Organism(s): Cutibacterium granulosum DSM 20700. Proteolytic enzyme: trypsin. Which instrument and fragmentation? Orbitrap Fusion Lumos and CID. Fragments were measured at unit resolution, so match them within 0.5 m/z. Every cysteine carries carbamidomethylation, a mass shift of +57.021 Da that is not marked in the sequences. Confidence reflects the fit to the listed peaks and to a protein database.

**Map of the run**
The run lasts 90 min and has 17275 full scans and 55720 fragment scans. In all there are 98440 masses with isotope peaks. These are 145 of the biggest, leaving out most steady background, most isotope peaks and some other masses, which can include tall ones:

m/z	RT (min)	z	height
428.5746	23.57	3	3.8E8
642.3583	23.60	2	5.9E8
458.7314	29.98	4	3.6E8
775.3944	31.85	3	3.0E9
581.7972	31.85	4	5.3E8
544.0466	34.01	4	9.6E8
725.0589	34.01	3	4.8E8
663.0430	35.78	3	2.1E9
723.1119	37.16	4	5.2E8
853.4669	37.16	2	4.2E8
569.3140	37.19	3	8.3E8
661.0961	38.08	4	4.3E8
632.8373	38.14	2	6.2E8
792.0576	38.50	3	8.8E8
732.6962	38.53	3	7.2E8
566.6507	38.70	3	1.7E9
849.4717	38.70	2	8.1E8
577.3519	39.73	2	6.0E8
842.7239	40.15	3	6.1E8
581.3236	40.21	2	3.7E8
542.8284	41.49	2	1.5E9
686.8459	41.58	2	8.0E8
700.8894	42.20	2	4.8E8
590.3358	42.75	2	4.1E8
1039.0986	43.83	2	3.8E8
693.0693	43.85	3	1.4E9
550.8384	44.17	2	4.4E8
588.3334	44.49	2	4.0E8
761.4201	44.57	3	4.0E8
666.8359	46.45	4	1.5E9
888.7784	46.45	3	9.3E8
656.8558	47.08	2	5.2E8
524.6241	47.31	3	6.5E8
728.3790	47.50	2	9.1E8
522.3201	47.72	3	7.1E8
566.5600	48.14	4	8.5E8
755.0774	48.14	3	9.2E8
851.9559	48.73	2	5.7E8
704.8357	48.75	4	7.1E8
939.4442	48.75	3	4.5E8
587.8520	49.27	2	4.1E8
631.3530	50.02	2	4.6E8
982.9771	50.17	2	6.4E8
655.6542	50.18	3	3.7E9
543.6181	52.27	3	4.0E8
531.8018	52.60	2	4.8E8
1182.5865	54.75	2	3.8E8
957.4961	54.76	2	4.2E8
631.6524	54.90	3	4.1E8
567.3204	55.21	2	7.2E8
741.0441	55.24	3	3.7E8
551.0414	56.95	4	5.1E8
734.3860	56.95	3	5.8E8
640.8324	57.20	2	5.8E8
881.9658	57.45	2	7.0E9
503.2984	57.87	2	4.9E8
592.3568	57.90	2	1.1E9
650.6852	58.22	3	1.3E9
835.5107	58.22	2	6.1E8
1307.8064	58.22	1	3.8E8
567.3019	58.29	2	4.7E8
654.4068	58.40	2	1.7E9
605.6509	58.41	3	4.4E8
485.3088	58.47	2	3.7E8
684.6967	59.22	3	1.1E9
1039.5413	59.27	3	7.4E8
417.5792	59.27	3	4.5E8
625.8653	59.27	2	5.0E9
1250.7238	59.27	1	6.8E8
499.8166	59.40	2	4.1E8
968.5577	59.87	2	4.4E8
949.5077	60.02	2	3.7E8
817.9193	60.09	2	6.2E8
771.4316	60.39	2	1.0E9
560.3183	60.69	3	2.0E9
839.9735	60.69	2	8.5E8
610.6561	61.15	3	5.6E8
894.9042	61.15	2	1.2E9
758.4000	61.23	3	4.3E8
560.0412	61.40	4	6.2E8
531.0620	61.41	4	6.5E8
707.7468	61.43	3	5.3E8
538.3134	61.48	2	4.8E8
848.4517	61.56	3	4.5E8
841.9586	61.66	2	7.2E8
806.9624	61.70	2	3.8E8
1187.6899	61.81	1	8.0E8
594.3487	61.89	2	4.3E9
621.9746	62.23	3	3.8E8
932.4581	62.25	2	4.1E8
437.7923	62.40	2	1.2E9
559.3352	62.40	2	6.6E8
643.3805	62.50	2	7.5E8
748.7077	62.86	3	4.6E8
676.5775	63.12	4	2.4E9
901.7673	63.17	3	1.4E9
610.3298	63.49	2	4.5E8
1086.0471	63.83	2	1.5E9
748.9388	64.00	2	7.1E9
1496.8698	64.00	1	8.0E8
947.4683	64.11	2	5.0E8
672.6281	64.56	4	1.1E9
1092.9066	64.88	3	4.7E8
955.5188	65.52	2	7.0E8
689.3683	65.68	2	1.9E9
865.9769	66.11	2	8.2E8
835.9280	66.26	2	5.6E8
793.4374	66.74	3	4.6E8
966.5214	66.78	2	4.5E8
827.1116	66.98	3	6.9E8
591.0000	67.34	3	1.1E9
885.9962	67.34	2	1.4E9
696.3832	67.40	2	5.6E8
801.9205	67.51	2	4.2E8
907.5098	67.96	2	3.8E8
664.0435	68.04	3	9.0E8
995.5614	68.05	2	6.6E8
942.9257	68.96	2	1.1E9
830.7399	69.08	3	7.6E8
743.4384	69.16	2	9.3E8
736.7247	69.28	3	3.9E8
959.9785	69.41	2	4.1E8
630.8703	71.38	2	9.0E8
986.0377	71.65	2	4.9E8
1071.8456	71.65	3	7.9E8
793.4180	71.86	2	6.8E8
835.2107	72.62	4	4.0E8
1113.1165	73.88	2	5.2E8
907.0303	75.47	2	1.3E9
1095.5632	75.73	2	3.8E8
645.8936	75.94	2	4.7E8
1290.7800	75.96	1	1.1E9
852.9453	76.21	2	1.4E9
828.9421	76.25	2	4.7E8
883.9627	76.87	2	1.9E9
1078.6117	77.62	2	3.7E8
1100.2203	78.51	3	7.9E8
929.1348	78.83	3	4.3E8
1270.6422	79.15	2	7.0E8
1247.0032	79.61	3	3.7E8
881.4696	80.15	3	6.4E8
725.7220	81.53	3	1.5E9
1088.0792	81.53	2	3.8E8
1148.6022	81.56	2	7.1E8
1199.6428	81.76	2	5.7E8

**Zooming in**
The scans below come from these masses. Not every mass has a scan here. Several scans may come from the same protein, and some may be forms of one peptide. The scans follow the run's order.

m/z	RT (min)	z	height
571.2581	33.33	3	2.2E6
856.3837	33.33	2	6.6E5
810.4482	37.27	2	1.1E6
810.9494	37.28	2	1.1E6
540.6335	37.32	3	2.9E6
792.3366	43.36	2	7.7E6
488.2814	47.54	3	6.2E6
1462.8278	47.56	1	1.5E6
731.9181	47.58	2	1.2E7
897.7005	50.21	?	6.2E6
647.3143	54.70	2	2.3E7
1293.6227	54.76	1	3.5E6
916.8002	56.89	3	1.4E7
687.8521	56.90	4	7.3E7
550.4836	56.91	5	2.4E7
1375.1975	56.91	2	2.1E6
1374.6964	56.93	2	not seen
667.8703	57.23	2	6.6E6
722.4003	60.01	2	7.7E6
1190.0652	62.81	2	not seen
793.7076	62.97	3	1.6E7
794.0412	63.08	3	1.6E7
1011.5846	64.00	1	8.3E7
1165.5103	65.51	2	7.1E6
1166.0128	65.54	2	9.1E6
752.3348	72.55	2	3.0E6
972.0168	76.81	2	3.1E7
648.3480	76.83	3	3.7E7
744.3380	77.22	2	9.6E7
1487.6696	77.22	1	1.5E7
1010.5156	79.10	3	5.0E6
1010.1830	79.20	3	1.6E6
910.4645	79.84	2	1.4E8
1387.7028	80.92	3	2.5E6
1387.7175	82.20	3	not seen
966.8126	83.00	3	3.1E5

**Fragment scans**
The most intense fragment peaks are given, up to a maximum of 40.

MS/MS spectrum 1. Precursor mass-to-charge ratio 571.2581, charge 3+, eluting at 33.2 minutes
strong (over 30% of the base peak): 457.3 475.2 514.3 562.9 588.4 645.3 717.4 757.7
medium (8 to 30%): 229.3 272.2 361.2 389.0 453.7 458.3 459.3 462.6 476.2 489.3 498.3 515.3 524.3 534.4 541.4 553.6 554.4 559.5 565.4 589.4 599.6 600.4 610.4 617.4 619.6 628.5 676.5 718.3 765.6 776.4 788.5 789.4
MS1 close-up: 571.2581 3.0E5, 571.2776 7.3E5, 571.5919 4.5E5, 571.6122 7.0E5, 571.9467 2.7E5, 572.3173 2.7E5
Peaks accounted for: 457.3 y5, 229.3 y5^2+, 514.3 y6 +G, 645.3 y7 +M, 776.4 y8 +M, 389.0 y8^2+, 534.4 b9^2+, 599.6 b10^2+ +M, 628.5 b11^2+ +G, 565.4 p-H2O^3+, 458.3 y5 isotope, 515.3 y6 isotope
Suggested sequence: KMMGQMTQMMGPGAGR
Estimated confidence: fairly confident, 90%
From: Signal recognition particle protein (ffh, A0A9X5LV24)

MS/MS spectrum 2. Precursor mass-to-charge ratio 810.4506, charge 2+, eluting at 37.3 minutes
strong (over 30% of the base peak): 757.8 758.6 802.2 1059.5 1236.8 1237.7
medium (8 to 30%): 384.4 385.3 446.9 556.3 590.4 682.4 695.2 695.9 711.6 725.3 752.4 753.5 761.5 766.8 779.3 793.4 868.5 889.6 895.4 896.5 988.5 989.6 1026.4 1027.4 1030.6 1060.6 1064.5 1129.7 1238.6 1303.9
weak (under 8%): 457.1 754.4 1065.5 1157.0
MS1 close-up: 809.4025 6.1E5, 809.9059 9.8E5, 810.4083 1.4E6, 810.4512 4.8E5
Peaks accounted for: 590.4 y6, 895.4 y9 +FAS, 1026.4 y10 +M, 1236.8 y12 +PI, 711.6 y14^2+ +GK, 384.4 b4, 725.3 b7 +PIM, 1030.6 b10 +FAS, 1303.9 b13 +SGE, 896.5 y9 isotope, 1027.4 y10 isotope, 1237.7 y12 isotope
Suggested sequence: VVGKPIMFASSGEGLK
Estimated confidence: fairly confident, 90%
From: Signal recognition particle protein (ffh, A0A9X5LV24)

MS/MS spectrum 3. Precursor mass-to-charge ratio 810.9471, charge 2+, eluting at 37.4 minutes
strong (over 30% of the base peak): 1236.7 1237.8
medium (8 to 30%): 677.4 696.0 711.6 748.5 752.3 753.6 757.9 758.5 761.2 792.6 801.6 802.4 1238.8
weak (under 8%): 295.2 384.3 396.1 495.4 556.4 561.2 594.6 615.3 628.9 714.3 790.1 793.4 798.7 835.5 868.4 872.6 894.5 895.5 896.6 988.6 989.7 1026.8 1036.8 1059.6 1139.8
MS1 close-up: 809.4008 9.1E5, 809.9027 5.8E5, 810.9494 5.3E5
Peaks accounted for: 677.4 y7, 748.5 y8 +A, 1236.7 y12, 711.6 y14^2+ +GK, 761.2 y15^2+ +V, 384.3 b4, 594.6 b6 +PI, 872.6 b8 +MF, 801.6 p-H2O^2+, 1237.8 y12 isotope
Suggested sequence: VVGKPIMFASSGEGLK picked at isotope +1
Estimated confidence: confident, 99%
From: Signal recognition particle protein (ffh, A0A9X5LV24)

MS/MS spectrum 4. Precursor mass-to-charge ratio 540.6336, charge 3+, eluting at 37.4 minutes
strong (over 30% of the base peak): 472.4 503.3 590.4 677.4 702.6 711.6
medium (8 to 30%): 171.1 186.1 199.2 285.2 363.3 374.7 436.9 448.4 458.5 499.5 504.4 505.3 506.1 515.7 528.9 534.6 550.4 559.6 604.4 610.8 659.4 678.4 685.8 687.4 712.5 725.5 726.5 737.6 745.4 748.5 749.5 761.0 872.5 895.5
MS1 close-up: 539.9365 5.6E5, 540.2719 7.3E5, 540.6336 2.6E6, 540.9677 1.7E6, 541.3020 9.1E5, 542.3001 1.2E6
Same neutral mass as scan 2, at another charge and at about the same time. Recurring here: that scan's b7, y6, y9 and y14^2+.
Peaks accounted for: 503.3 y5, 590.4 y6 +S, 677.4 y7 +S, 748.5 y8 +A, 374.7 y8^2+, 895.5 y9 +F, 448.4 y9^2+, 711.6 y14^2+, 761.0 y15^2+ +V, 199.2 b2 +VV, 725.5 b7, 363.3 b7^2+, 872.5 b8 +F, 436.9 b8^2+, 472.4 b9^2+ +A, 559.6 b11^2+ +SS, 737.6 b15^2+, 659.4 y7-H2O, 702.6 y14-H2O^2+, 550.4 b11-H2O^2+, 171.1 a2, 534.6 p-H2O^3+, 504.4 y5 isotope, 678.4 y7 isotope, 726.5 b7 isotope, 749.5 y8 isotope
Suggested sequence: VVGKPIMFASSGEGLK
Estimated confidence: confident, 99%
From: Signal recognition particle protein (ffh, A0A9X5LV24)

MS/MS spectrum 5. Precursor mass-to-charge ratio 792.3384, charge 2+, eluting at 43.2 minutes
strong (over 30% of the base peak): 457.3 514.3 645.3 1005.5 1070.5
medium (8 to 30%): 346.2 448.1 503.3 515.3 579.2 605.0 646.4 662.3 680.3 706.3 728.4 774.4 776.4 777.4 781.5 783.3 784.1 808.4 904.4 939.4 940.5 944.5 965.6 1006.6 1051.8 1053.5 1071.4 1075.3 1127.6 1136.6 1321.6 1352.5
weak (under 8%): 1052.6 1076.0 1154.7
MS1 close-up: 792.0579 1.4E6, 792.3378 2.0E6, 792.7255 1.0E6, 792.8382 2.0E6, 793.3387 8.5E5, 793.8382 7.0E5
Compared with scan 1, this peptide measures about 128.09 Da lighter. The peaks in common include that scan's y5, y6, y7 and y8.
Peaks accounted for: 457.3 y5, 514.3 y6 +G, 645.3 y7 +M, 776.4 y8 +M, 904.4 y9 +Q, 1005.5 y10 +T, 503.3 y10^2+, 1136.6 y11 +M, 1321.6 y13 +GQ, 448.1 b4, 579.2 b5 +M, 680.3 b6 +T, 808.4 b7 +Q, 939.4 b8 +M, 1070.5 b9 +M, 1127.6 b10 +G, 1352.5 b13 +PGA, 662.3 b6-H2O, 783.3 p-H2O^2+, 515.3 y6 isotope, 646.4 y7 isotope, 777.4 y8 isotope, 940.5 b8 isotope, 1006.6 y10 isotope, 1071.4 b9 isotope
Suggested sequence: MMGQMTQMMGPGAGR
Estimated confidence: confident, 99%
From: Signal recognition particle protein (ffh, A0A9X5LV24)

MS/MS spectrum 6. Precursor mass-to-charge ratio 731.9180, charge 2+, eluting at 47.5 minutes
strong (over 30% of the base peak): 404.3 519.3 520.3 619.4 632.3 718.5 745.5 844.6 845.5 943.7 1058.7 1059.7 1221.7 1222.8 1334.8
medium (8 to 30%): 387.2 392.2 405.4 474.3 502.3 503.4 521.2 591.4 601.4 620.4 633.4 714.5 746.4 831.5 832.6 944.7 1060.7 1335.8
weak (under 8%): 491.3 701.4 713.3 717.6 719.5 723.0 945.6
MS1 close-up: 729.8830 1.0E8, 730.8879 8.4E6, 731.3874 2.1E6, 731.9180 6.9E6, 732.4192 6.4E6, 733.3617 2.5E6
Peaks accounted for: 404.3 y4, 519.3 y5 +D, 632.3 y6 +I, 745.5 y7 +I, 844.6 y8 +V, 943.7 y9 +V, 1058.7 y10 +D, 1221.7 y11 +Y, 1334.8 y12 +L, 619.4 b5, 718.5 b6 +V, 831.5 b7 +I, 1059.7 b9 +ID, 601.4 b5-H2O, 701.4 b6-NH3, 591.4 a5, 387.2 y4-NH3 or b3-H2O, 502.3 b4-H2O or y5-NH3, 723.0 p-H2O^2+, 620.4 b5 isotope, 633.4 y6 isotope, 719.5 b6 isotope, 746.4 y7 isotope, 832.6 b7 isotope, 845.5 y8 isotope, 1060.7 b9 isotope, 1222.8 y11 isotope, 1335.8 y12 isotope
Suggested sequence: KLYDVVIIDTAGR
Estimated confidence: confident, 99%
From: Signal recognition particle protein (ffh, A0A9X5LV24)

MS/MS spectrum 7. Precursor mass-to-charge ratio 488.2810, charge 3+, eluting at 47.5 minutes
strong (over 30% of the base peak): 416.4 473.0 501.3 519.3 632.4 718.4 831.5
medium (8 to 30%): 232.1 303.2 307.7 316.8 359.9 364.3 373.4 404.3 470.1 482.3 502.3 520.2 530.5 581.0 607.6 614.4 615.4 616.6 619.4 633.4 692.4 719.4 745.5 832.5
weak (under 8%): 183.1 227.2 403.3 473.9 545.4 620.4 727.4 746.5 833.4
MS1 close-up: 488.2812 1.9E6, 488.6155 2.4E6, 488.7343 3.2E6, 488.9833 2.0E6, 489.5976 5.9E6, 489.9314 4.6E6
The same neutral mass as scan 6, in a different charge state and at about the same time. Shared peaks include that scan's b5, b6, b7, y4, y5, y6 and y7.
Peaks accounted for: 232.1 y2 +GR, 303.2 y3 +A, 404.3 y4 +T, 519.3 y5 +D, 632.4 y6 +I, 316.8 y6^2+, 745.5 y7 +I, 373.4 y7^2+, 619.4 b5, 718.4 b6 +V, 359.9 b6^2+, 831.5 b7 +I, 416.4 b7^2+, 473.0 b8^2+ +I, 530.5 b9^2+ +D, 581.0 b10^2+ +T, 616.6 b11^2+ +A, 501.3 y5-H2O, 614.4 y6-H2O, 307.7 y6-H2O^2+, 727.4 y7-H2O, 364.3 y7-H2O^2+, 607.6 b11-H2O^2+, 482.3 p-H2O^3+, 615.4 y6-H2O isotope, 620.4 b5 isotope, 633.4 y6 isotope, 719.4 b6 isotope, 746.5 y7 isotope, 832.5 b7 isotope
Suggested sequence: KLYDVVIIDTAGR
Estimated confidence: confident, 99%
From: Signal recognition particle protein (ffh, A0A9X5LV24)

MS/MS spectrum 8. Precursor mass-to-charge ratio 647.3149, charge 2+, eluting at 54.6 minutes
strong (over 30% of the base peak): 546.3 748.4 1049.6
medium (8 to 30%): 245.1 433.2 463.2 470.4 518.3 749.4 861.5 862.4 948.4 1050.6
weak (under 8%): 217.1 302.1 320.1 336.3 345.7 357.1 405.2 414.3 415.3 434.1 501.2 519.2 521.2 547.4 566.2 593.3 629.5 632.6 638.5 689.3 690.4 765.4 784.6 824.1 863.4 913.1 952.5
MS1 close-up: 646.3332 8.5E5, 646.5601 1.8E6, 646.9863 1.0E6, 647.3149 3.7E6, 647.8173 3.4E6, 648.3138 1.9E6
Peaks accounted for: 463.2 y4, 748.4 y7 +PGM, 861.5 y8 +L, 1049.6 y10 +GM, 245.1 b2 +IM, 302.1 b3 +G, 433.2 b4 +M, 546.3 b5 +L, 415.3 b4-H2O, 217.1 a2, 405.2 a4, 518.3 a5, 434.1 b4 isotope, 547.4 b5 isotope, 749.4 y7 isotope, 862.4 y8 isotope, 1050.6 y10 isotope
Suggested sequence: IMGMLPGMGQMK
Estimated confidence: fairly confident, 90%
From: Signal recognition particle protein (ffh, A0A9X5LV24)

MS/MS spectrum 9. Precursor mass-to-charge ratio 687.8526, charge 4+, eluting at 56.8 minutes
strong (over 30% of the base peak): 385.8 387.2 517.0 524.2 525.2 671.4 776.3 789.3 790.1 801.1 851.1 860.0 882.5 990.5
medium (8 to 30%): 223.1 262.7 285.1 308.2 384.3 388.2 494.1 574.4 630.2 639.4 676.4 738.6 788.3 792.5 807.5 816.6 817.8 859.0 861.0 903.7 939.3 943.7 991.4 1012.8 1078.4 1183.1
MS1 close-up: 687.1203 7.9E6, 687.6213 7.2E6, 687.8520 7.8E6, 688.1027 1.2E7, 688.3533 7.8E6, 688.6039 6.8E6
Peaks accounted for: 387.2 y3 +PDR, 524.2 y4 +H, 262.7 y4^2+, 671.4 y5 +F, 385.8 y6^2+ +V, 517.0 y8^2+ +FD, 574.4 y9^2+ +D, 816.6 y14^2+, 860.0 y15^2+ +S, 903.7 y16^2+ +S, 939.3 y17^2+ +A, 1012.8 y18^2+ +F, 1078.4 y19^2+ +M, 1183.1 y21^2+ +PI, 789.3 y21^3+, 384.3 b4, 943.7 b9, 990.5 b19^2+, 807.5 y14-H2O^2+, 792.5 b16-H2O^2+, 788.3 y13^2+ or b22^3+, 851.1 y23^3+ or y15-H2O^2+, 859.0 b17^2+ or b24^3+, 388.2 y3 isotope
Suggested sequence: VVGKPIMFASSGEGLKDFDVFHPDR
Estimated confidence: confident, 99%
From: Signal recognition particle protein (ffh, A0A9X5LV24)

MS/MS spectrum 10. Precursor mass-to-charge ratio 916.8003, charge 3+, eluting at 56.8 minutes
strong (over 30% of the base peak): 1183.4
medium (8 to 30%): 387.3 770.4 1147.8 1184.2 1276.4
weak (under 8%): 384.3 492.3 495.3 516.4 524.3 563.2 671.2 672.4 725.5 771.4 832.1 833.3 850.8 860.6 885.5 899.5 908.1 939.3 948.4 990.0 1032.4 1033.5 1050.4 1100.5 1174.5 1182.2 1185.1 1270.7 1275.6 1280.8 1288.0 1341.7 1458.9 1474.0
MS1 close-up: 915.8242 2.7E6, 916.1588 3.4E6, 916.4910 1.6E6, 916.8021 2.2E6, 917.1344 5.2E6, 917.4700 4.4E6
The same neutral mass as scan 9, at another charge and at about the same time. Recurring here: that scan's b4, b19^2+, y3, y4, y5, y17^2+ and y21^2+.
Peaks accounted for: 387.3 y3 +PDR, 524.3 y4 +H, 671.2 y5 +F, 770.4 y6 +V, 885.5 y7 +D, 1032.4 y8 +F, 1147.8 y9 +D, 939.3 y17^2+, 1183.4 y21^2+, 384.3 b4, 725.5 b7 +PIM, 990.0 b19^2+, 672.4 y5 isotope, 771.4 y6 isotope
Suggested sequence: VVGKPIMFASSGEGLKDFDVFHPDR
Estimated confidence: confident, 99%
From: Signal recognition particle protein (ffh, A0A9X5LV24)

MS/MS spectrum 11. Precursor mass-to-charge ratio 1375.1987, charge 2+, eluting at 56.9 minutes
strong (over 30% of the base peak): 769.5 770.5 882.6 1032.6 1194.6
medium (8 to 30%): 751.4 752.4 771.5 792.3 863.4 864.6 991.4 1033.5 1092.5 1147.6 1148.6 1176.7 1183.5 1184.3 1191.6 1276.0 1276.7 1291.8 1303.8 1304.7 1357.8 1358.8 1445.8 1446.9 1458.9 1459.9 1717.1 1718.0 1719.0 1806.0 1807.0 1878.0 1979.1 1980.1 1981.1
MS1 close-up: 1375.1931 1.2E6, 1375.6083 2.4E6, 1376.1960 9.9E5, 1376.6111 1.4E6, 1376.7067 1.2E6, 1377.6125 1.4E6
Peaks accounted for: 770.5 y6, 1032.6 y8 +FD, 1147.6 y9 +D, 1445.8 y12 +GLK, 1806.0 y16, 1183.5 y21^2+, 1276.0 y23^2+ +GK, 1303.8 b13, 1717.1 b17, 1979.1 b19 +FD, 771.5 y6 isotope, 1033.5 y8 isotope, 1148.6 y9 isotope, 1304.7 b13 isotope, 1446.9 y12 isotope
Suggested sequence: VVGKPIMFASSGEGLKDFDVFHPDR picked at isotope +1
Estimated confidence: fairly confident, 90%
From: Signal recognition particle protein (ffh, A0A9X5LV24)

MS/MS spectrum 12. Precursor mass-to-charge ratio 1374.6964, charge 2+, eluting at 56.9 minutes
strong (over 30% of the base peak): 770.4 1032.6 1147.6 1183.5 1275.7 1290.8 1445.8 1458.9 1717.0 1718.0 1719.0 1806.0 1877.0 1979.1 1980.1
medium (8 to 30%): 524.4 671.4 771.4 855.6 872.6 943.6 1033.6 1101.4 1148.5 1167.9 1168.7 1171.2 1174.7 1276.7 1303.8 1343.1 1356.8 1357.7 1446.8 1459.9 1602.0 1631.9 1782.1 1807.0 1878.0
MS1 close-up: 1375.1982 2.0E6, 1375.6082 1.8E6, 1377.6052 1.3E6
Same neutral mass as scan 10, in a different charge state and at about the same time. The peaks in common include scan 10's y4, y5, y6, y8, y9 and y21^2+.
Peaks accounted for: 524.4 y4, 671.4 y5 +F, 770.4 y6 +V, 1032.6 y8 +FD, 1147.6 y9 +D, 1275.7 y10 +K, 1445.8 y12 +GL, 1631.9 y14 +GE, 1806.0 y16 +SS, 1877.0 y17 +A, 1183.5 y21^2+, 872.6 b8, 943.6 b9 +A, 1174.7 b12 +SSG, 1303.8 b13 +E, 1602.0 b16 +GLK, 1717.0 b17 +D, 1979.1 b19 +FD, 855.6 b8-NH3, 771.4 y6 isotope, 1033.6 y8 isotope, 1148.5 y9 isotope, 1276.7 y10 isotope, 1446.8 y12 isotope, 1718.0 b17 isotope, 1807.0 y16 isotope, 1878.0 y17 isotope, 1980.1 b19 isotope
Suggested sequence: VVGKPIMFASSGEGLKDFDVFHPDR
Estimated confidence: confident, 99%
From: Signal recognition particle protein (ffh, A0A9X5LV24)

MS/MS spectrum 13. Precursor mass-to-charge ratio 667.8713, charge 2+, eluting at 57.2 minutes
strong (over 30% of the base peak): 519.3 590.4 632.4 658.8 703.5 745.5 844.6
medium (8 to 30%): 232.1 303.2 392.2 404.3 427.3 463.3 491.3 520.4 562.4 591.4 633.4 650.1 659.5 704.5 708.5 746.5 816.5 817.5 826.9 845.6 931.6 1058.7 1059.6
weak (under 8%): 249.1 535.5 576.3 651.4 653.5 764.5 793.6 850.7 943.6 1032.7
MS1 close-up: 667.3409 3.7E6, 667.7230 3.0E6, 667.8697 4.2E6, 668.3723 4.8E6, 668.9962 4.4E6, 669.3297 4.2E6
Relative to scan 7, this peptide measures about 128.09 Da lighter. The peaks in common include that scan's y2, y3, y4, y5, y6 and y7. Moved by the same mass: that scan's b5 to 491.3 (b4 here), b6 to 590.4 (b5 here), b7 to 703.5 (b6 here).
Peaks accounted for: 232.1 y2 +GR, 303.2 y3 +A, 404.3 y4 +T, 519.3 y5 +D, 632.4 y6 +I, 745.5 y7 +I, 844.6 y8 +V, 943.6 y9 +V, 1058.7 y10 +D, 392.2 b3 +LYD, 491.3 b4 +V, 590.4 b5 +V, 703.5 b6 +I, 816.5 b7 +I, 931.6 b8 +D, 1032.7 b9 +T, 249.1 a2, 463.3 a4, 562.4 a5, 658.8 p-H2O^2+, 520.4 y5 isotope, 591.4 b5 isotope, 633.4 y6 isotope, 704.5 b6 isotope, 746.5 y7 isotope, 817.5 b7 isotope, 845.6 y8 isotope, 1059.6 y10 isotope
Suggested sequence: LYDVVIIDTAGR
Estimated confidence: confident, 99%
From: Signal recognition particle protein (ffh, A0A9X5LV24)

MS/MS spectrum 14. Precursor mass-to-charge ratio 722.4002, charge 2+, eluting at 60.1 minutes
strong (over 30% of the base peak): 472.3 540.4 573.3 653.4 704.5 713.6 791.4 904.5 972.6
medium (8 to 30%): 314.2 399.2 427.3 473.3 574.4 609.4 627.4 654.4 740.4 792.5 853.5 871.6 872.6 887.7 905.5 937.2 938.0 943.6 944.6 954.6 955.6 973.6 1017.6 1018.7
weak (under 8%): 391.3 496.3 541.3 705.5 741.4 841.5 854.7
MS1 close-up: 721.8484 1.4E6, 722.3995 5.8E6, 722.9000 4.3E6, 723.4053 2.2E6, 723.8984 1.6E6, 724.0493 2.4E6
Peaks accounted for: 472.3 y4, 573.3 y5 +T, 704.5 y6 +M, 791.4 y7 +S, 904.5 y8 +L, 1017.6 y9 +I, 314.2 b3 +IEA, 427.3 b4 +I, 540.4 b5 +I, 653.4 b6 +L, 740.4 b7 +S, 871.6 b8 +M, 972.6 b9 +T, 853.5 b8-H2O, 954.6 b9-H2O, 399.2 a4, 944.6 a9, 713.6 p-H2O^2+, 473.3 y4 isotope, 541.3 b5 isotope, 574.4 y5 isotope, 654.4 b6 isotope, 705.5 y6 isotope, 741.4 b7 isotope, 792.5 y7 isotope, 854.7 b8-H2O isotope, 872.6 b8 isotope, 905.5 y8 isotope, 955.6 b9-H2O isotope, 973.6 b9 isotope, 1018.7 y9 isotope
Suggested sequence: IEAIILSMTPAER
Estimated confidence: confident, 99%
From: Signal recognition particle protein (ffh, A0A9X5LV24)

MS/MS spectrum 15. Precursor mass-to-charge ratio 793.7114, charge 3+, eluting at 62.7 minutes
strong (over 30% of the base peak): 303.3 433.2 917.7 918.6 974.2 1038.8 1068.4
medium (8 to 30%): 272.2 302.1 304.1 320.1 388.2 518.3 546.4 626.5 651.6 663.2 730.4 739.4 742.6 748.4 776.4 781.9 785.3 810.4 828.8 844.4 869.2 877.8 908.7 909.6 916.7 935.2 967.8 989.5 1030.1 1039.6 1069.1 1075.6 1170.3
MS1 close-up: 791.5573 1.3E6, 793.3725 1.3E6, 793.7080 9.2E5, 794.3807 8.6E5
Compared with scan 8, the neutral mass is about 1085.50 Da heavier. The peaks in common include scan 8's b3, b4 and b5.
Peaks accounted for: 748.4 y6, 989.5 y8 +QI, 869.2 y15^2+, 917.7 y16^2+ +P, 974.2 y17^2+ +L, 1068.4 y19^2+ +GM, 302.1 b3 +IMG, 433.2 b4 +M, 546.4 b5 +L, 1038.8 b19^2+, 730.4 y6-H2O, 844.4 y7-NH3, 518.3 a5
Suggested sequence: IMGMLPGMGQMKDQIESIDER
Estimated confidence: fairly confident, 90%
From: Signal recognition particle protein (ffh, A0A9X5LV24)

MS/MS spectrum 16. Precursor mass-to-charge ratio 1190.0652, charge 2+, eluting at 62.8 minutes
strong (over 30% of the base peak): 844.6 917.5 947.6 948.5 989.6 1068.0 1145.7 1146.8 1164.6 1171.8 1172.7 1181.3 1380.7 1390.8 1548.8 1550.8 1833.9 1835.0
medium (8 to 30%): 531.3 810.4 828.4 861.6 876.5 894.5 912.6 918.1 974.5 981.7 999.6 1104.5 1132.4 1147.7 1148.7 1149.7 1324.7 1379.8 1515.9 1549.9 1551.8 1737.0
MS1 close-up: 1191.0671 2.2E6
Same neutral mass as scan 15, in a different charge state and at about the same time. Shared peaks include scan 15's y8, y16^2+ and y19^2+.
Peaks accounted for: 861.6 y7, 989.6 y8 +Q, 1104.5 y9 +D, 1548.8 y13, 1737.0 y15 +GM, 1833.9 y16 +P, 917.5 y16^2+, 1068.0 y19^2+ +GML, 1390.8 b13, 999.6 b10-NH3, 1181.3 p-H2O^2+, 1549.9 y13 isotope, 1835.0 y16 isotope
Suggested sequence: IMGMLPGMGQMKDQIESIDER
Estimated confidence: fairly confident, 90%
From: Signal recognition particle protein (ffh, A0A9X5LV24)

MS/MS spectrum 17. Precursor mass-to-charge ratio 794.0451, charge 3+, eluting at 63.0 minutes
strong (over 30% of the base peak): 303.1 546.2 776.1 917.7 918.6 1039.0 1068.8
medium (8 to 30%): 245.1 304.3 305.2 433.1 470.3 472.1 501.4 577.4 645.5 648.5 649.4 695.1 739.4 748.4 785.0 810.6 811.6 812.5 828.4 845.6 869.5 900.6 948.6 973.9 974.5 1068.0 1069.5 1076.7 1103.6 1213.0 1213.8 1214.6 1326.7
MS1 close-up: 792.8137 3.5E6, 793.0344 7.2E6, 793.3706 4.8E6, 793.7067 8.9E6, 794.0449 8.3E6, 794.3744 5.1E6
Peaks accounted for: 748.4 y6, 917.7 y16^2+, 973.9 y17^2+ +L, 1068.0 y19^2+ +GM, 245.1 b2 +IM, 433.1 b4 +GM, 546.2 b5 +L, 1039.0 b19^2+, 1214.6 y10-H2O
Suggested sequence: IMGMLPGMGQMKDQIESIDER picked at isotope +1
Estimated confidence: tentative, 40%
Not ruled out: IMGMLPGMGQMKDQ(deam)IESIDER, doubtful, 25%; IMGMLPGMGQ(deam)MKDQIESIDER, doubtful, 20%
Either deamidation, or the instrument picked a heavier isotope.
From: Signal recognition particle protein (ffh, A0A9X5LV24)

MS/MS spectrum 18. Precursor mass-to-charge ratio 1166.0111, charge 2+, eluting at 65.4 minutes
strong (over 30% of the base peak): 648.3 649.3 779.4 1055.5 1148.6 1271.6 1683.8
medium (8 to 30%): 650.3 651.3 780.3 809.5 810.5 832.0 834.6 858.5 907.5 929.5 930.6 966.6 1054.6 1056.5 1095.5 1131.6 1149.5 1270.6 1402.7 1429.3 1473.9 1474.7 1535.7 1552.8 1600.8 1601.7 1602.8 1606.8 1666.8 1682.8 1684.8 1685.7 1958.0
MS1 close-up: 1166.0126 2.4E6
Peaks accounted for: 648.3 y6, 779.4 y7 +M, 1055.5 y9 +FQ(deam), 1271.6 y11 +SE, 1402.7 y12 +M, 1473.9 y13 +A, 1601.7 y14 +Q, 1958.0 y17 +DLQ, 858.5 b8, 929.5 b9 +A, 1552.8 b14, 1683.8 b15 +M, 1535.7 b14-NH3, 1666.8 b15-NH3, 1056.5 y9 isotope, 1474.7 y13 isotope, 1602.8 y14 isotope, 1684.8 b15 isotope
Suggested sequence: SSQADLQQAMSEFQ(deam)MPSGMEK
Estimated confidence: fairly confident, 85%
From: Signal recognition particle protein (ffh, A0A9X5LV24)

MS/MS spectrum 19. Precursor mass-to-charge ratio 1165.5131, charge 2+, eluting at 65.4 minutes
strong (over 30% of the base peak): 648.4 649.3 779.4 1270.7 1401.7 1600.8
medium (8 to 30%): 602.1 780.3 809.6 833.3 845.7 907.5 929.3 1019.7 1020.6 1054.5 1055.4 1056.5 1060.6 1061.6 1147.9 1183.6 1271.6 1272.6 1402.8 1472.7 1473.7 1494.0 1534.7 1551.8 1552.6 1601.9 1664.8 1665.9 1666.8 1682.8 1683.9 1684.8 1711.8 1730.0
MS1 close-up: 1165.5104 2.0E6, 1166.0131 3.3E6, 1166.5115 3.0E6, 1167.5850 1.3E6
Peaks accounted for: 648.4 y6, 779.4 y7 +M, 907.5 y8 +Q, 1054.5 y9 +F, 1183.6 y10 +E, 1270.7 y11 +S, 1401.7 y12 +M, 1472.7 y13 +A, 1600.8 y14 +Q, 1060.6 b10, 1551.8 b14, 1682.8 b15 +M, 1711.8 y15-NH3, 1534.7 b14-NH3, 1664.8 b15-H2O, 649.3 y6 isotope, 780.3 y7 isotope, 1055.4 y9 isotope, 1271.6 y11 isotope, 1402.8 y12 isotope, 1552.6 b14 isotope, 1601.9 y14 isotope, 1665.9 b15-H2O isotope, 1683.9 b15 isotope
Suggested sequence: SSQADLQQAMSEFQMPSGMEK
Estimated confidence: confident, 99%
From: Signal recognition particle protein (ffh, A0A9X5LV24)

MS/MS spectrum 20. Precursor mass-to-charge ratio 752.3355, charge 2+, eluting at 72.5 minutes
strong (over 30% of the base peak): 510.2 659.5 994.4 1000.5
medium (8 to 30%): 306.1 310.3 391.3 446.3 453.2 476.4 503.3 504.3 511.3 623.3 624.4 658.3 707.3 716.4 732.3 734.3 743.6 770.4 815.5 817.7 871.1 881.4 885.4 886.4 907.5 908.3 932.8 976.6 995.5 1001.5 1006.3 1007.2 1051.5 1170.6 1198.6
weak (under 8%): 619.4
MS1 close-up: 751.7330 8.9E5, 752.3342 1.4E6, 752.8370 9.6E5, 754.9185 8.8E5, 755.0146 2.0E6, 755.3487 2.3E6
Peaks accounted for: 453.2 y3 +M(ox)MR, 510.2 y4 +G, 623.3 y5 +L, 770.4 y6 +F, 885.4 y7 +D, 1000.5 y8 +D, 1170.6 y10 +GL, 659.5 y11^2+ +F, 391.3 b4, 504.3 b5 +L, 619.4 b6 +D, 734.3 b7 +D, 881.4 b8 +F, 994.4 b9 +L, 1051.5 b10 +G, 1198.6 b11 +M(ox), 976.6 b9-H2O, 476.4 a5, 306.1 y2 or a3, 743.6 p-H2O^2+, 511.3 y4 isotope, 624.4 y5 isotope, 886.4 y7 isotope, 995.5 b9 isotope, 1001.5 y8 isotope
Suggested sequence: GEFGLDDFLGM(ox)MR
Estimated confidence: leaning, 80%
Not ruled out: GEFGLDDFLGMM(ox)R, doubtful, 15%
The doubt is over which residue is modified.
From: Signal recognition particle protein (ffh, A0A9X5LV24)

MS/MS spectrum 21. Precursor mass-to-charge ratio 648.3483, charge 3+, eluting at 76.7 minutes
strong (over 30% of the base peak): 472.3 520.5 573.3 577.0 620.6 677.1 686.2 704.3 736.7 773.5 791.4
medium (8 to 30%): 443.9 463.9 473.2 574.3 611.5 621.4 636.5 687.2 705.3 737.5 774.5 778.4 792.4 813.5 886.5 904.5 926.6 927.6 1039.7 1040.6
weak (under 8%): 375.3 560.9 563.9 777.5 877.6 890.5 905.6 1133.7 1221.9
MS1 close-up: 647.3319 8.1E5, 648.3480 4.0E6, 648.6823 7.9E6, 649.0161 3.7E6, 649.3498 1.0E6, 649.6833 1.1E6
Relative to scan 14, the neutral mass is about 499.24 Da heavier. Shared peaks include scan 14's y4, y5, y6, y7 and y8. Shifted by that mass: that scan's b3 to 813.5 (b7 here), b4 to 926.6 (b8 here), b5 to 1039.7 (b9 here).
Peaks accounted for: 375.3 y3 +AER, 472.3 y4 +P, 573.3 y5 +T, 704.3 y6 +M, 791.4 y7 +S, 904.5 y8 +L, 813.5 b7, 926.6 b8 +I, 463.9 b8^2+, 1039.7 b9 +I, 520.5 b9^2+, 577.0 b10^2+ +L, 620.6 b11^2+ +S, 686.2 b12^2+ +M, 736.7 b13^2+ +T, 773.5 y7-H2O, 886.5 y8-H2O, 443.9 y8-H2O^2+, 611.5 b11-H2O^2+, 677.1 b12-H2O^2+, 473.2 y4 isotope, 574.3 y5 isotope, 705.3 y6 isotope, 774.5 y7-H2O isotope, 792.4 y7 isotope, 927.6 b8 isotope, 1040.6 b9 isotope
Suggested sequence: DIDRIEAIILSMTPAER
Estimated confidence: confident, 99%
From: Signal recognition particle protein (ffh, A0A9X5LV24)

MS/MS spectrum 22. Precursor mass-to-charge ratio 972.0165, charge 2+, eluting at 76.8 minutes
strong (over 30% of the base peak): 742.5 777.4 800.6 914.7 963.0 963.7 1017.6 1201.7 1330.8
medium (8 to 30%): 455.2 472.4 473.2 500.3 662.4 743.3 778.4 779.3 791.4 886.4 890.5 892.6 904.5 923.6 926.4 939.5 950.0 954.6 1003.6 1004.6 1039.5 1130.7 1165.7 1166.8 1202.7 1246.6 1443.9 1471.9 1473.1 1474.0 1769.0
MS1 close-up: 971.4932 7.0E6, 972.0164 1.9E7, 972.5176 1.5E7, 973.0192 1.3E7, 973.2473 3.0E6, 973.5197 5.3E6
The same neutral mass as scan 21, at another charge and at about the same time. Recurring here: that scan's y4, y7 and y8.
Peaks accounted for: 472.4 y4, 791.4 y7 +SMT, 904.5 y8 +L, 1017.6 y9 +I, 1130.7 y10 +I, 1201.7 y11 +A, 1330.8 y12 +E, 1443.9 y13 +I, 800.6 y14^2+ +R, 914.7 y16^2+ +ID, 500.3 b4, 742.5 b6 +IE, 1471.9 b13, 1769.0 b16 +PAE, 963.0 p-H2O^2+, 743.3 b6 isotope, 1202.7 y11 isotope
Suggested sequence: DIDRIEAIILSMTPAER
Estimated confidence: confident, 99%
From: Signal recognition particle protein (ffh, A0A9X5LV24)

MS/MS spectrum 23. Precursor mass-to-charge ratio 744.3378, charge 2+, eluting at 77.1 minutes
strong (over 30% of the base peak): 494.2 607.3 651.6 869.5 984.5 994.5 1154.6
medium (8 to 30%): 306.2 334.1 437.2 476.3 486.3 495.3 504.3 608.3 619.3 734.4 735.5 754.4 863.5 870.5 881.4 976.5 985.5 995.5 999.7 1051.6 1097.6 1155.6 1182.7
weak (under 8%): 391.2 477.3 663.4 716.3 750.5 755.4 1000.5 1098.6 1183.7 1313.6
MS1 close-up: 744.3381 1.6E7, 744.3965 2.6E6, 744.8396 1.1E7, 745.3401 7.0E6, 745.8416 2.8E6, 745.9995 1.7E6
Peaks accounted for: 437.2 y3 +MMR, 494.2 y4 +G, 607.3 y5 +L, 754.4 y6 +F, 869.5 y7 +D, 984.5 y8 +D, 1097.6 y9 +L, 1154.6 y10 +G, 651.6 y11^2+ +F, 334.1 b3 +GEF, 391.2 b4 +G, 504.3 b5 +L, 619.3 b6 +D, 734.4 b7 +D, 881.4 b8 +F, 994.5 b9 +L, 1051.6 b10 +G, 1182.7 b11 +M, 1313.6 b12 +M, 486.3 b5-H2O, 716.3 b7-H2O, 863.5 b8-H2O, 976.5 b9-H2O, 306.2 y2 or a3, 476.3 a5 or y4-H2O, 735.5 p-H2O^2+, 495.3 y4 isotope, 608.3 y5 isotope, 755.4 y6 isotope, 870.5 y7 isotope, 985.5 y8 isotope, 995.5 b9 isotope, 1098.6 y9 isotope, 1155.6 y10 isotope, 1183.7 b11 isotope
Suggested sequence: GEFGLDDFLGMMR
Estimated confidence: confident, 99%
From: Signal recognition particle protein (ffh, A0A9X5LV24)

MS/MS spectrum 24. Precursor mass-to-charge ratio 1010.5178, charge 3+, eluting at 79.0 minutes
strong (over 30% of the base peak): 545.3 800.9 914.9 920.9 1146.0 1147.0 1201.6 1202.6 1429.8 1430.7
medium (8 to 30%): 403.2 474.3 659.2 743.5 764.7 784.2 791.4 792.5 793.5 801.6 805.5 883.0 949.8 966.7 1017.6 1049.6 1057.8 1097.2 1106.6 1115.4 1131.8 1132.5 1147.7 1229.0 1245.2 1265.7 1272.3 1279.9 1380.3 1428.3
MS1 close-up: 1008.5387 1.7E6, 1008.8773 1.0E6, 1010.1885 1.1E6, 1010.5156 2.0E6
Peaks accounted for: 791.4 y7, 1017.6 y9 +IL, 800.9 y14^2+, 743.5 y19^3+, 1272.3 y22^2+ +SID, 1429.8 b12, 949.8 b16^2+, 914.9 y16^2+ or b15^2+, 1201.6 b10 or y11, 1229.0 y21^2+ or b21^2+, 1430.7 b12 isotope
Suggested sequence: DQIESIDERDIDRIEAIILSMTPAER picked at isotope +1
Estimated confidence: fairly confident, 90%
From: Signal recognition particle protein (ffh, A0A9X5LV24)

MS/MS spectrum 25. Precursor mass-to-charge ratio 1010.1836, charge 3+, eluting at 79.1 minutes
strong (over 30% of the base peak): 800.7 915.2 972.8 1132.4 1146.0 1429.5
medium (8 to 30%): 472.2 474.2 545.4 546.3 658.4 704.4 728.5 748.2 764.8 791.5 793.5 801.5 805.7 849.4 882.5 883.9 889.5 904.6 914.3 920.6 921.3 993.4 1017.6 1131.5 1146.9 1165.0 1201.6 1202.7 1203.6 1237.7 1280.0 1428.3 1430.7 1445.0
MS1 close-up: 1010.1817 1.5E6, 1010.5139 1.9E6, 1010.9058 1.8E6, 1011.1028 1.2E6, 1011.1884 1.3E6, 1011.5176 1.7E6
Relative to scan 21, the neutral mass is about 1085.51 Da heavier. The peaks in common include scan 21's y4, y6, y7 and y8.
Peaks accounted for: 472.2 y4, 704.4 y6 +MT, 791.5 y7 +S, 904.6 y8 +L, 1017.6 y9 +I, 800.7 y14^2+, 1429.5 b12, 793.5 b13^2+ +R, 545.4 a5, 914.3 b15^2+ or y16^2+, 1201.6 y11 or b10
Suggested sequence: DQIESIDERDIDRIEAIILSMTPAER
Estimated confidence: fairly confident, 90%
From: Signal recognition particle protein (ffh, A0A9X5LV24)

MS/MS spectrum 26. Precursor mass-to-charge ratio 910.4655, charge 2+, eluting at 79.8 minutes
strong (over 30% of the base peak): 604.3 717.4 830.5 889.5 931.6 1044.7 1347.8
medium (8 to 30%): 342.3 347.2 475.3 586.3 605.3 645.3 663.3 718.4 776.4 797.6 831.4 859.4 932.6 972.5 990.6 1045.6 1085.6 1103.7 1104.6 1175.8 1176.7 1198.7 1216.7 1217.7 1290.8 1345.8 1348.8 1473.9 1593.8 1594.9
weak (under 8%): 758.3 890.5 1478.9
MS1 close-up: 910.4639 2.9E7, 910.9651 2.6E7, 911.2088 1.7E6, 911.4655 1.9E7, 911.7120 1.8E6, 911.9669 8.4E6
Peaks accounted for: 347.2 y3 +AEK, 475.3 y4 +Q, 604.3 y5 +E, 717.4 y6 +I, 830.5 y7 +L, 931.6 y8 +T, 1044.7 y9 +L, 1175.8 y10 +M, 1290.8 y11 +D, 1347.8 y12 +G, 1478.9 y13 +M, 1593.8 y14 +D, 797.6 y14^2+, 342.3 b3 +ILD, 645.3 b6 +MGD, 776.4 b7 +M, 889.5 b8 +L, 990.6 b9 +T, 1103.7 b10 +L, 1216.7 b11 +I, 1345.8 b12 +E, 1473.9 b13 +Q, 586.3 y5-H2O, 758.3 b7-H2O, 972.5 b9-H2O, 1085.6 b10-H2O, 1198.7 b11-H2O, 605.3 y5 isotope, 718.4 y6 isotope, 831.4 y7 isotope, 890.5 b8 isotope, 932.6 y8 isotope, 1045.6 y9 isotope, 1104.6 b10 isotope, 1176.7 y10 isotope, 1217.7 b11 isotope, 1348.8 y12 isotope, 1594.9 y14 isotope
Suggested sequence: ILDMGDMLTLIEQAEK
Estimated confidence: confident, 99%
From: Signal recognition particle protein (ffh, A0A9X5LV24)

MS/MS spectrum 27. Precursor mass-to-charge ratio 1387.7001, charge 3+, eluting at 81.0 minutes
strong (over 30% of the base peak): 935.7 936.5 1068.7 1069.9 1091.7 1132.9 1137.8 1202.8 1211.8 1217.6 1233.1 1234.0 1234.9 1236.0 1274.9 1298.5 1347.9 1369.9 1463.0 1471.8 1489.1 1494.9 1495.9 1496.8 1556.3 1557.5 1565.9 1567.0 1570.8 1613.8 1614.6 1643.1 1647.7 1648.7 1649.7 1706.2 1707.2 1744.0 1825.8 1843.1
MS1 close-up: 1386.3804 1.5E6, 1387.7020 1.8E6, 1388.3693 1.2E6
Peaks accounted for: 935.7 y9, 1091.7 y11 +GV, 1347.9 y13 +QQ, 1494.9 y14 +F, 1565.9 y15 +A, 1211.8 y24^2+, 1471.8 b28^2+, 1613.8 b31^2+ +QGV, 936.5 y9 isotope, 1567.0 y15 isotope
Suggested sequence: AVTHPDETLFVVDAMIGQDAVN(deam)TAVAFQQGVGFDGVVLTK
Estimated confidence: doubtful, 30%
Not ruled out: AVTHPDETLFVVDAMIGQ(deam)DAVNTAVAFQQGVGFDGVVLTK, doubtful, 15%
The doubt is over which residue is modified.
From: Signal recognition particle protein (ffh, A0A9X5LV24), if the peptide is right

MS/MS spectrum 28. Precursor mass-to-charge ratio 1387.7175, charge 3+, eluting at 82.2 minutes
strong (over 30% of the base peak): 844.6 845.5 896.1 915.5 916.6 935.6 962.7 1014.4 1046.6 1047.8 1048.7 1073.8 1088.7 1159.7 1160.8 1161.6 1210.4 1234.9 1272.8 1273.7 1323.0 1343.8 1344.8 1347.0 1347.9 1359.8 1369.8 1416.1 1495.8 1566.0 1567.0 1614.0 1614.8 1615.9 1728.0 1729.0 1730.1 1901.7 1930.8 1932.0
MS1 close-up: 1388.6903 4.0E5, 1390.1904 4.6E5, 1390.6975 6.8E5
Peaks accounted for: 935.6 y9, 1347.9 y13, 1566.0 y15 +AF, 1495.8 b14
Suggested sequence: AVTHPDETLFVVDAMIGQDAVNTAVAFQQGVGFDGVVLTK picked at isotope +1
Estimated confidence: tentative, 40%
Not ruled out: AVTHPDETLFVVDAMIGQDAVN(deam)TAVAFQQGVGFDGVVLTK, doubtful, 10%
Either deamidation, or the instrument picked a heavier isotope.
From: Signal recognition particle protein (ffh, A0A9X5LV24), if the peptide is right

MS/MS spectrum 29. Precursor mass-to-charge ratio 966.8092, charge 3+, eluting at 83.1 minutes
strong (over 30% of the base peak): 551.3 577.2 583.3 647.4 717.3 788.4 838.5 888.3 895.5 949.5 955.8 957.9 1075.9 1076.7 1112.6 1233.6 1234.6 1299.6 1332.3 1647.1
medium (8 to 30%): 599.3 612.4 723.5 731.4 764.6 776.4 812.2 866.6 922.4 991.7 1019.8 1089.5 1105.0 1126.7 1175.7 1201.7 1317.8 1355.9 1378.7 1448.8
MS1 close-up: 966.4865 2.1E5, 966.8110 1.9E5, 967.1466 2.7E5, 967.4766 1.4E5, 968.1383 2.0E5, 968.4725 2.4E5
Peaks accounted for: no ion series assigned
Suggested sequence: no confident match

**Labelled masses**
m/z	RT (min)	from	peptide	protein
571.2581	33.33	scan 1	KMMGQMTQMMGPGAGR	ffh
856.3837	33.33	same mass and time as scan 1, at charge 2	KMMGQMTQMMGPGAGR	ffh
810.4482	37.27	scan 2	VVGKPIMFASSGEGLK	ffh
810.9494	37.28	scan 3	VVGKPIMFASSGEGLK picked at isotope +1	ffh
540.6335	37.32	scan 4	VVGKPIMFASSGEGLK	ffh
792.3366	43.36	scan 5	MMGQMTQMMGPGAGR	ffh
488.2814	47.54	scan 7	KLYDVVIIDTAGR	ffh
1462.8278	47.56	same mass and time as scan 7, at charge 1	KLYDVVIIDTAGR	ffh
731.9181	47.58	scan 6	KLYDVVIIDTAGR	ffh
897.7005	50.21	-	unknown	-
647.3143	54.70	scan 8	IMGMLPGMGQMK	ffh
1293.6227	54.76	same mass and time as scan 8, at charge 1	IMGMLPGMGQMK	ffh
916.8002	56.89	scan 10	VVGKPIMFASSGEGLKDFDVFHPDR	ffh
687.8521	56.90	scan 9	VVGKPIMFASSGEGLKDFDVFHPDR	ffh
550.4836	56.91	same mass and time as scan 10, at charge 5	VVGKPIMFASSGEGLKDFDVFHPDR	ffh
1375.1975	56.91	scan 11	VVGKPIMFASSGEGLKDFDVFHPDR picked at isotope +1	ffh
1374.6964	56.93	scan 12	VVGKPIMFASSGEGLKDFDVFHPDR	ffh
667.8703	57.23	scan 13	LYDVVIIDTAGR	ffh
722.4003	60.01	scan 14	IEAIILSMTPAER	ffh
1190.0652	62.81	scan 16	IMGMLPGMGQMKDQIESIDER	ffh
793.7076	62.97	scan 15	IMGMLPGMGQMKDQIESIDER	ffh
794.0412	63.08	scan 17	IMGMLPGMGQMKDQIESIDER picked at isotope +1 (uncertain)	ffh
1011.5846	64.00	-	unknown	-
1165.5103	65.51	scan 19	SSQADLQQAMSEFQMPSGMEK	ffh
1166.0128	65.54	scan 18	SSQADLQQAMSEFQ(deam)MPSGMEK	ffh
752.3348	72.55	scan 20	GEFGLDDFLGM(ox)MR (site uncertain)	ffh
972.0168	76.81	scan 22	DIDRIEAIILSMTPAER	ffh
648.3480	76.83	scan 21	DIDRIEAIILSMTPAER	ffh
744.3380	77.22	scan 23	GEFGLDDFLGMMR	ffh
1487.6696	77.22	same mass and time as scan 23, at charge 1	GEFGLDDFLGMMR	ffh
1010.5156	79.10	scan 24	DQIESIDERDIDRIEAIILSMTPAER picked at isotope +1	ffh
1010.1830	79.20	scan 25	DQIESIDERDIDRIEAIILSMTPAER	ffh
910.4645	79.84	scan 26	ILDMGDMLTLIEQAEK	ffh
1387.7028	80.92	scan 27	AVTHPDETLFVVDAMIGQDAVN(deam)TAVAFQQGVGFDGVVLTK (only a guess)	ffh, if the peptide is right
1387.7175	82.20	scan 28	AVTHPDETLFVVDAMIGQDAVNTAVAFQQGVGFDGVVLTK picked at isotope +1 (only a guess)	ffh, if the peptide is right
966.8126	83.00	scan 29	unknown	-

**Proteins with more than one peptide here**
- Scans 1, 2, 3, 4, 5, 6, 7, 8, 9, 10, 11, 12, 13, 14, 15, 16, 17, 18, 19, 20, 21, 22, 23, 24, 25 and 26: 14 peptides of Signal recognition particle protein (ffh, A0A9X5LV24). These scans cover residues 184-196, 267-291, 296-311, 330-342, 353-390, 427-442 and 498-518 of its 528 residues. Scans 27 and 28 may belong here too.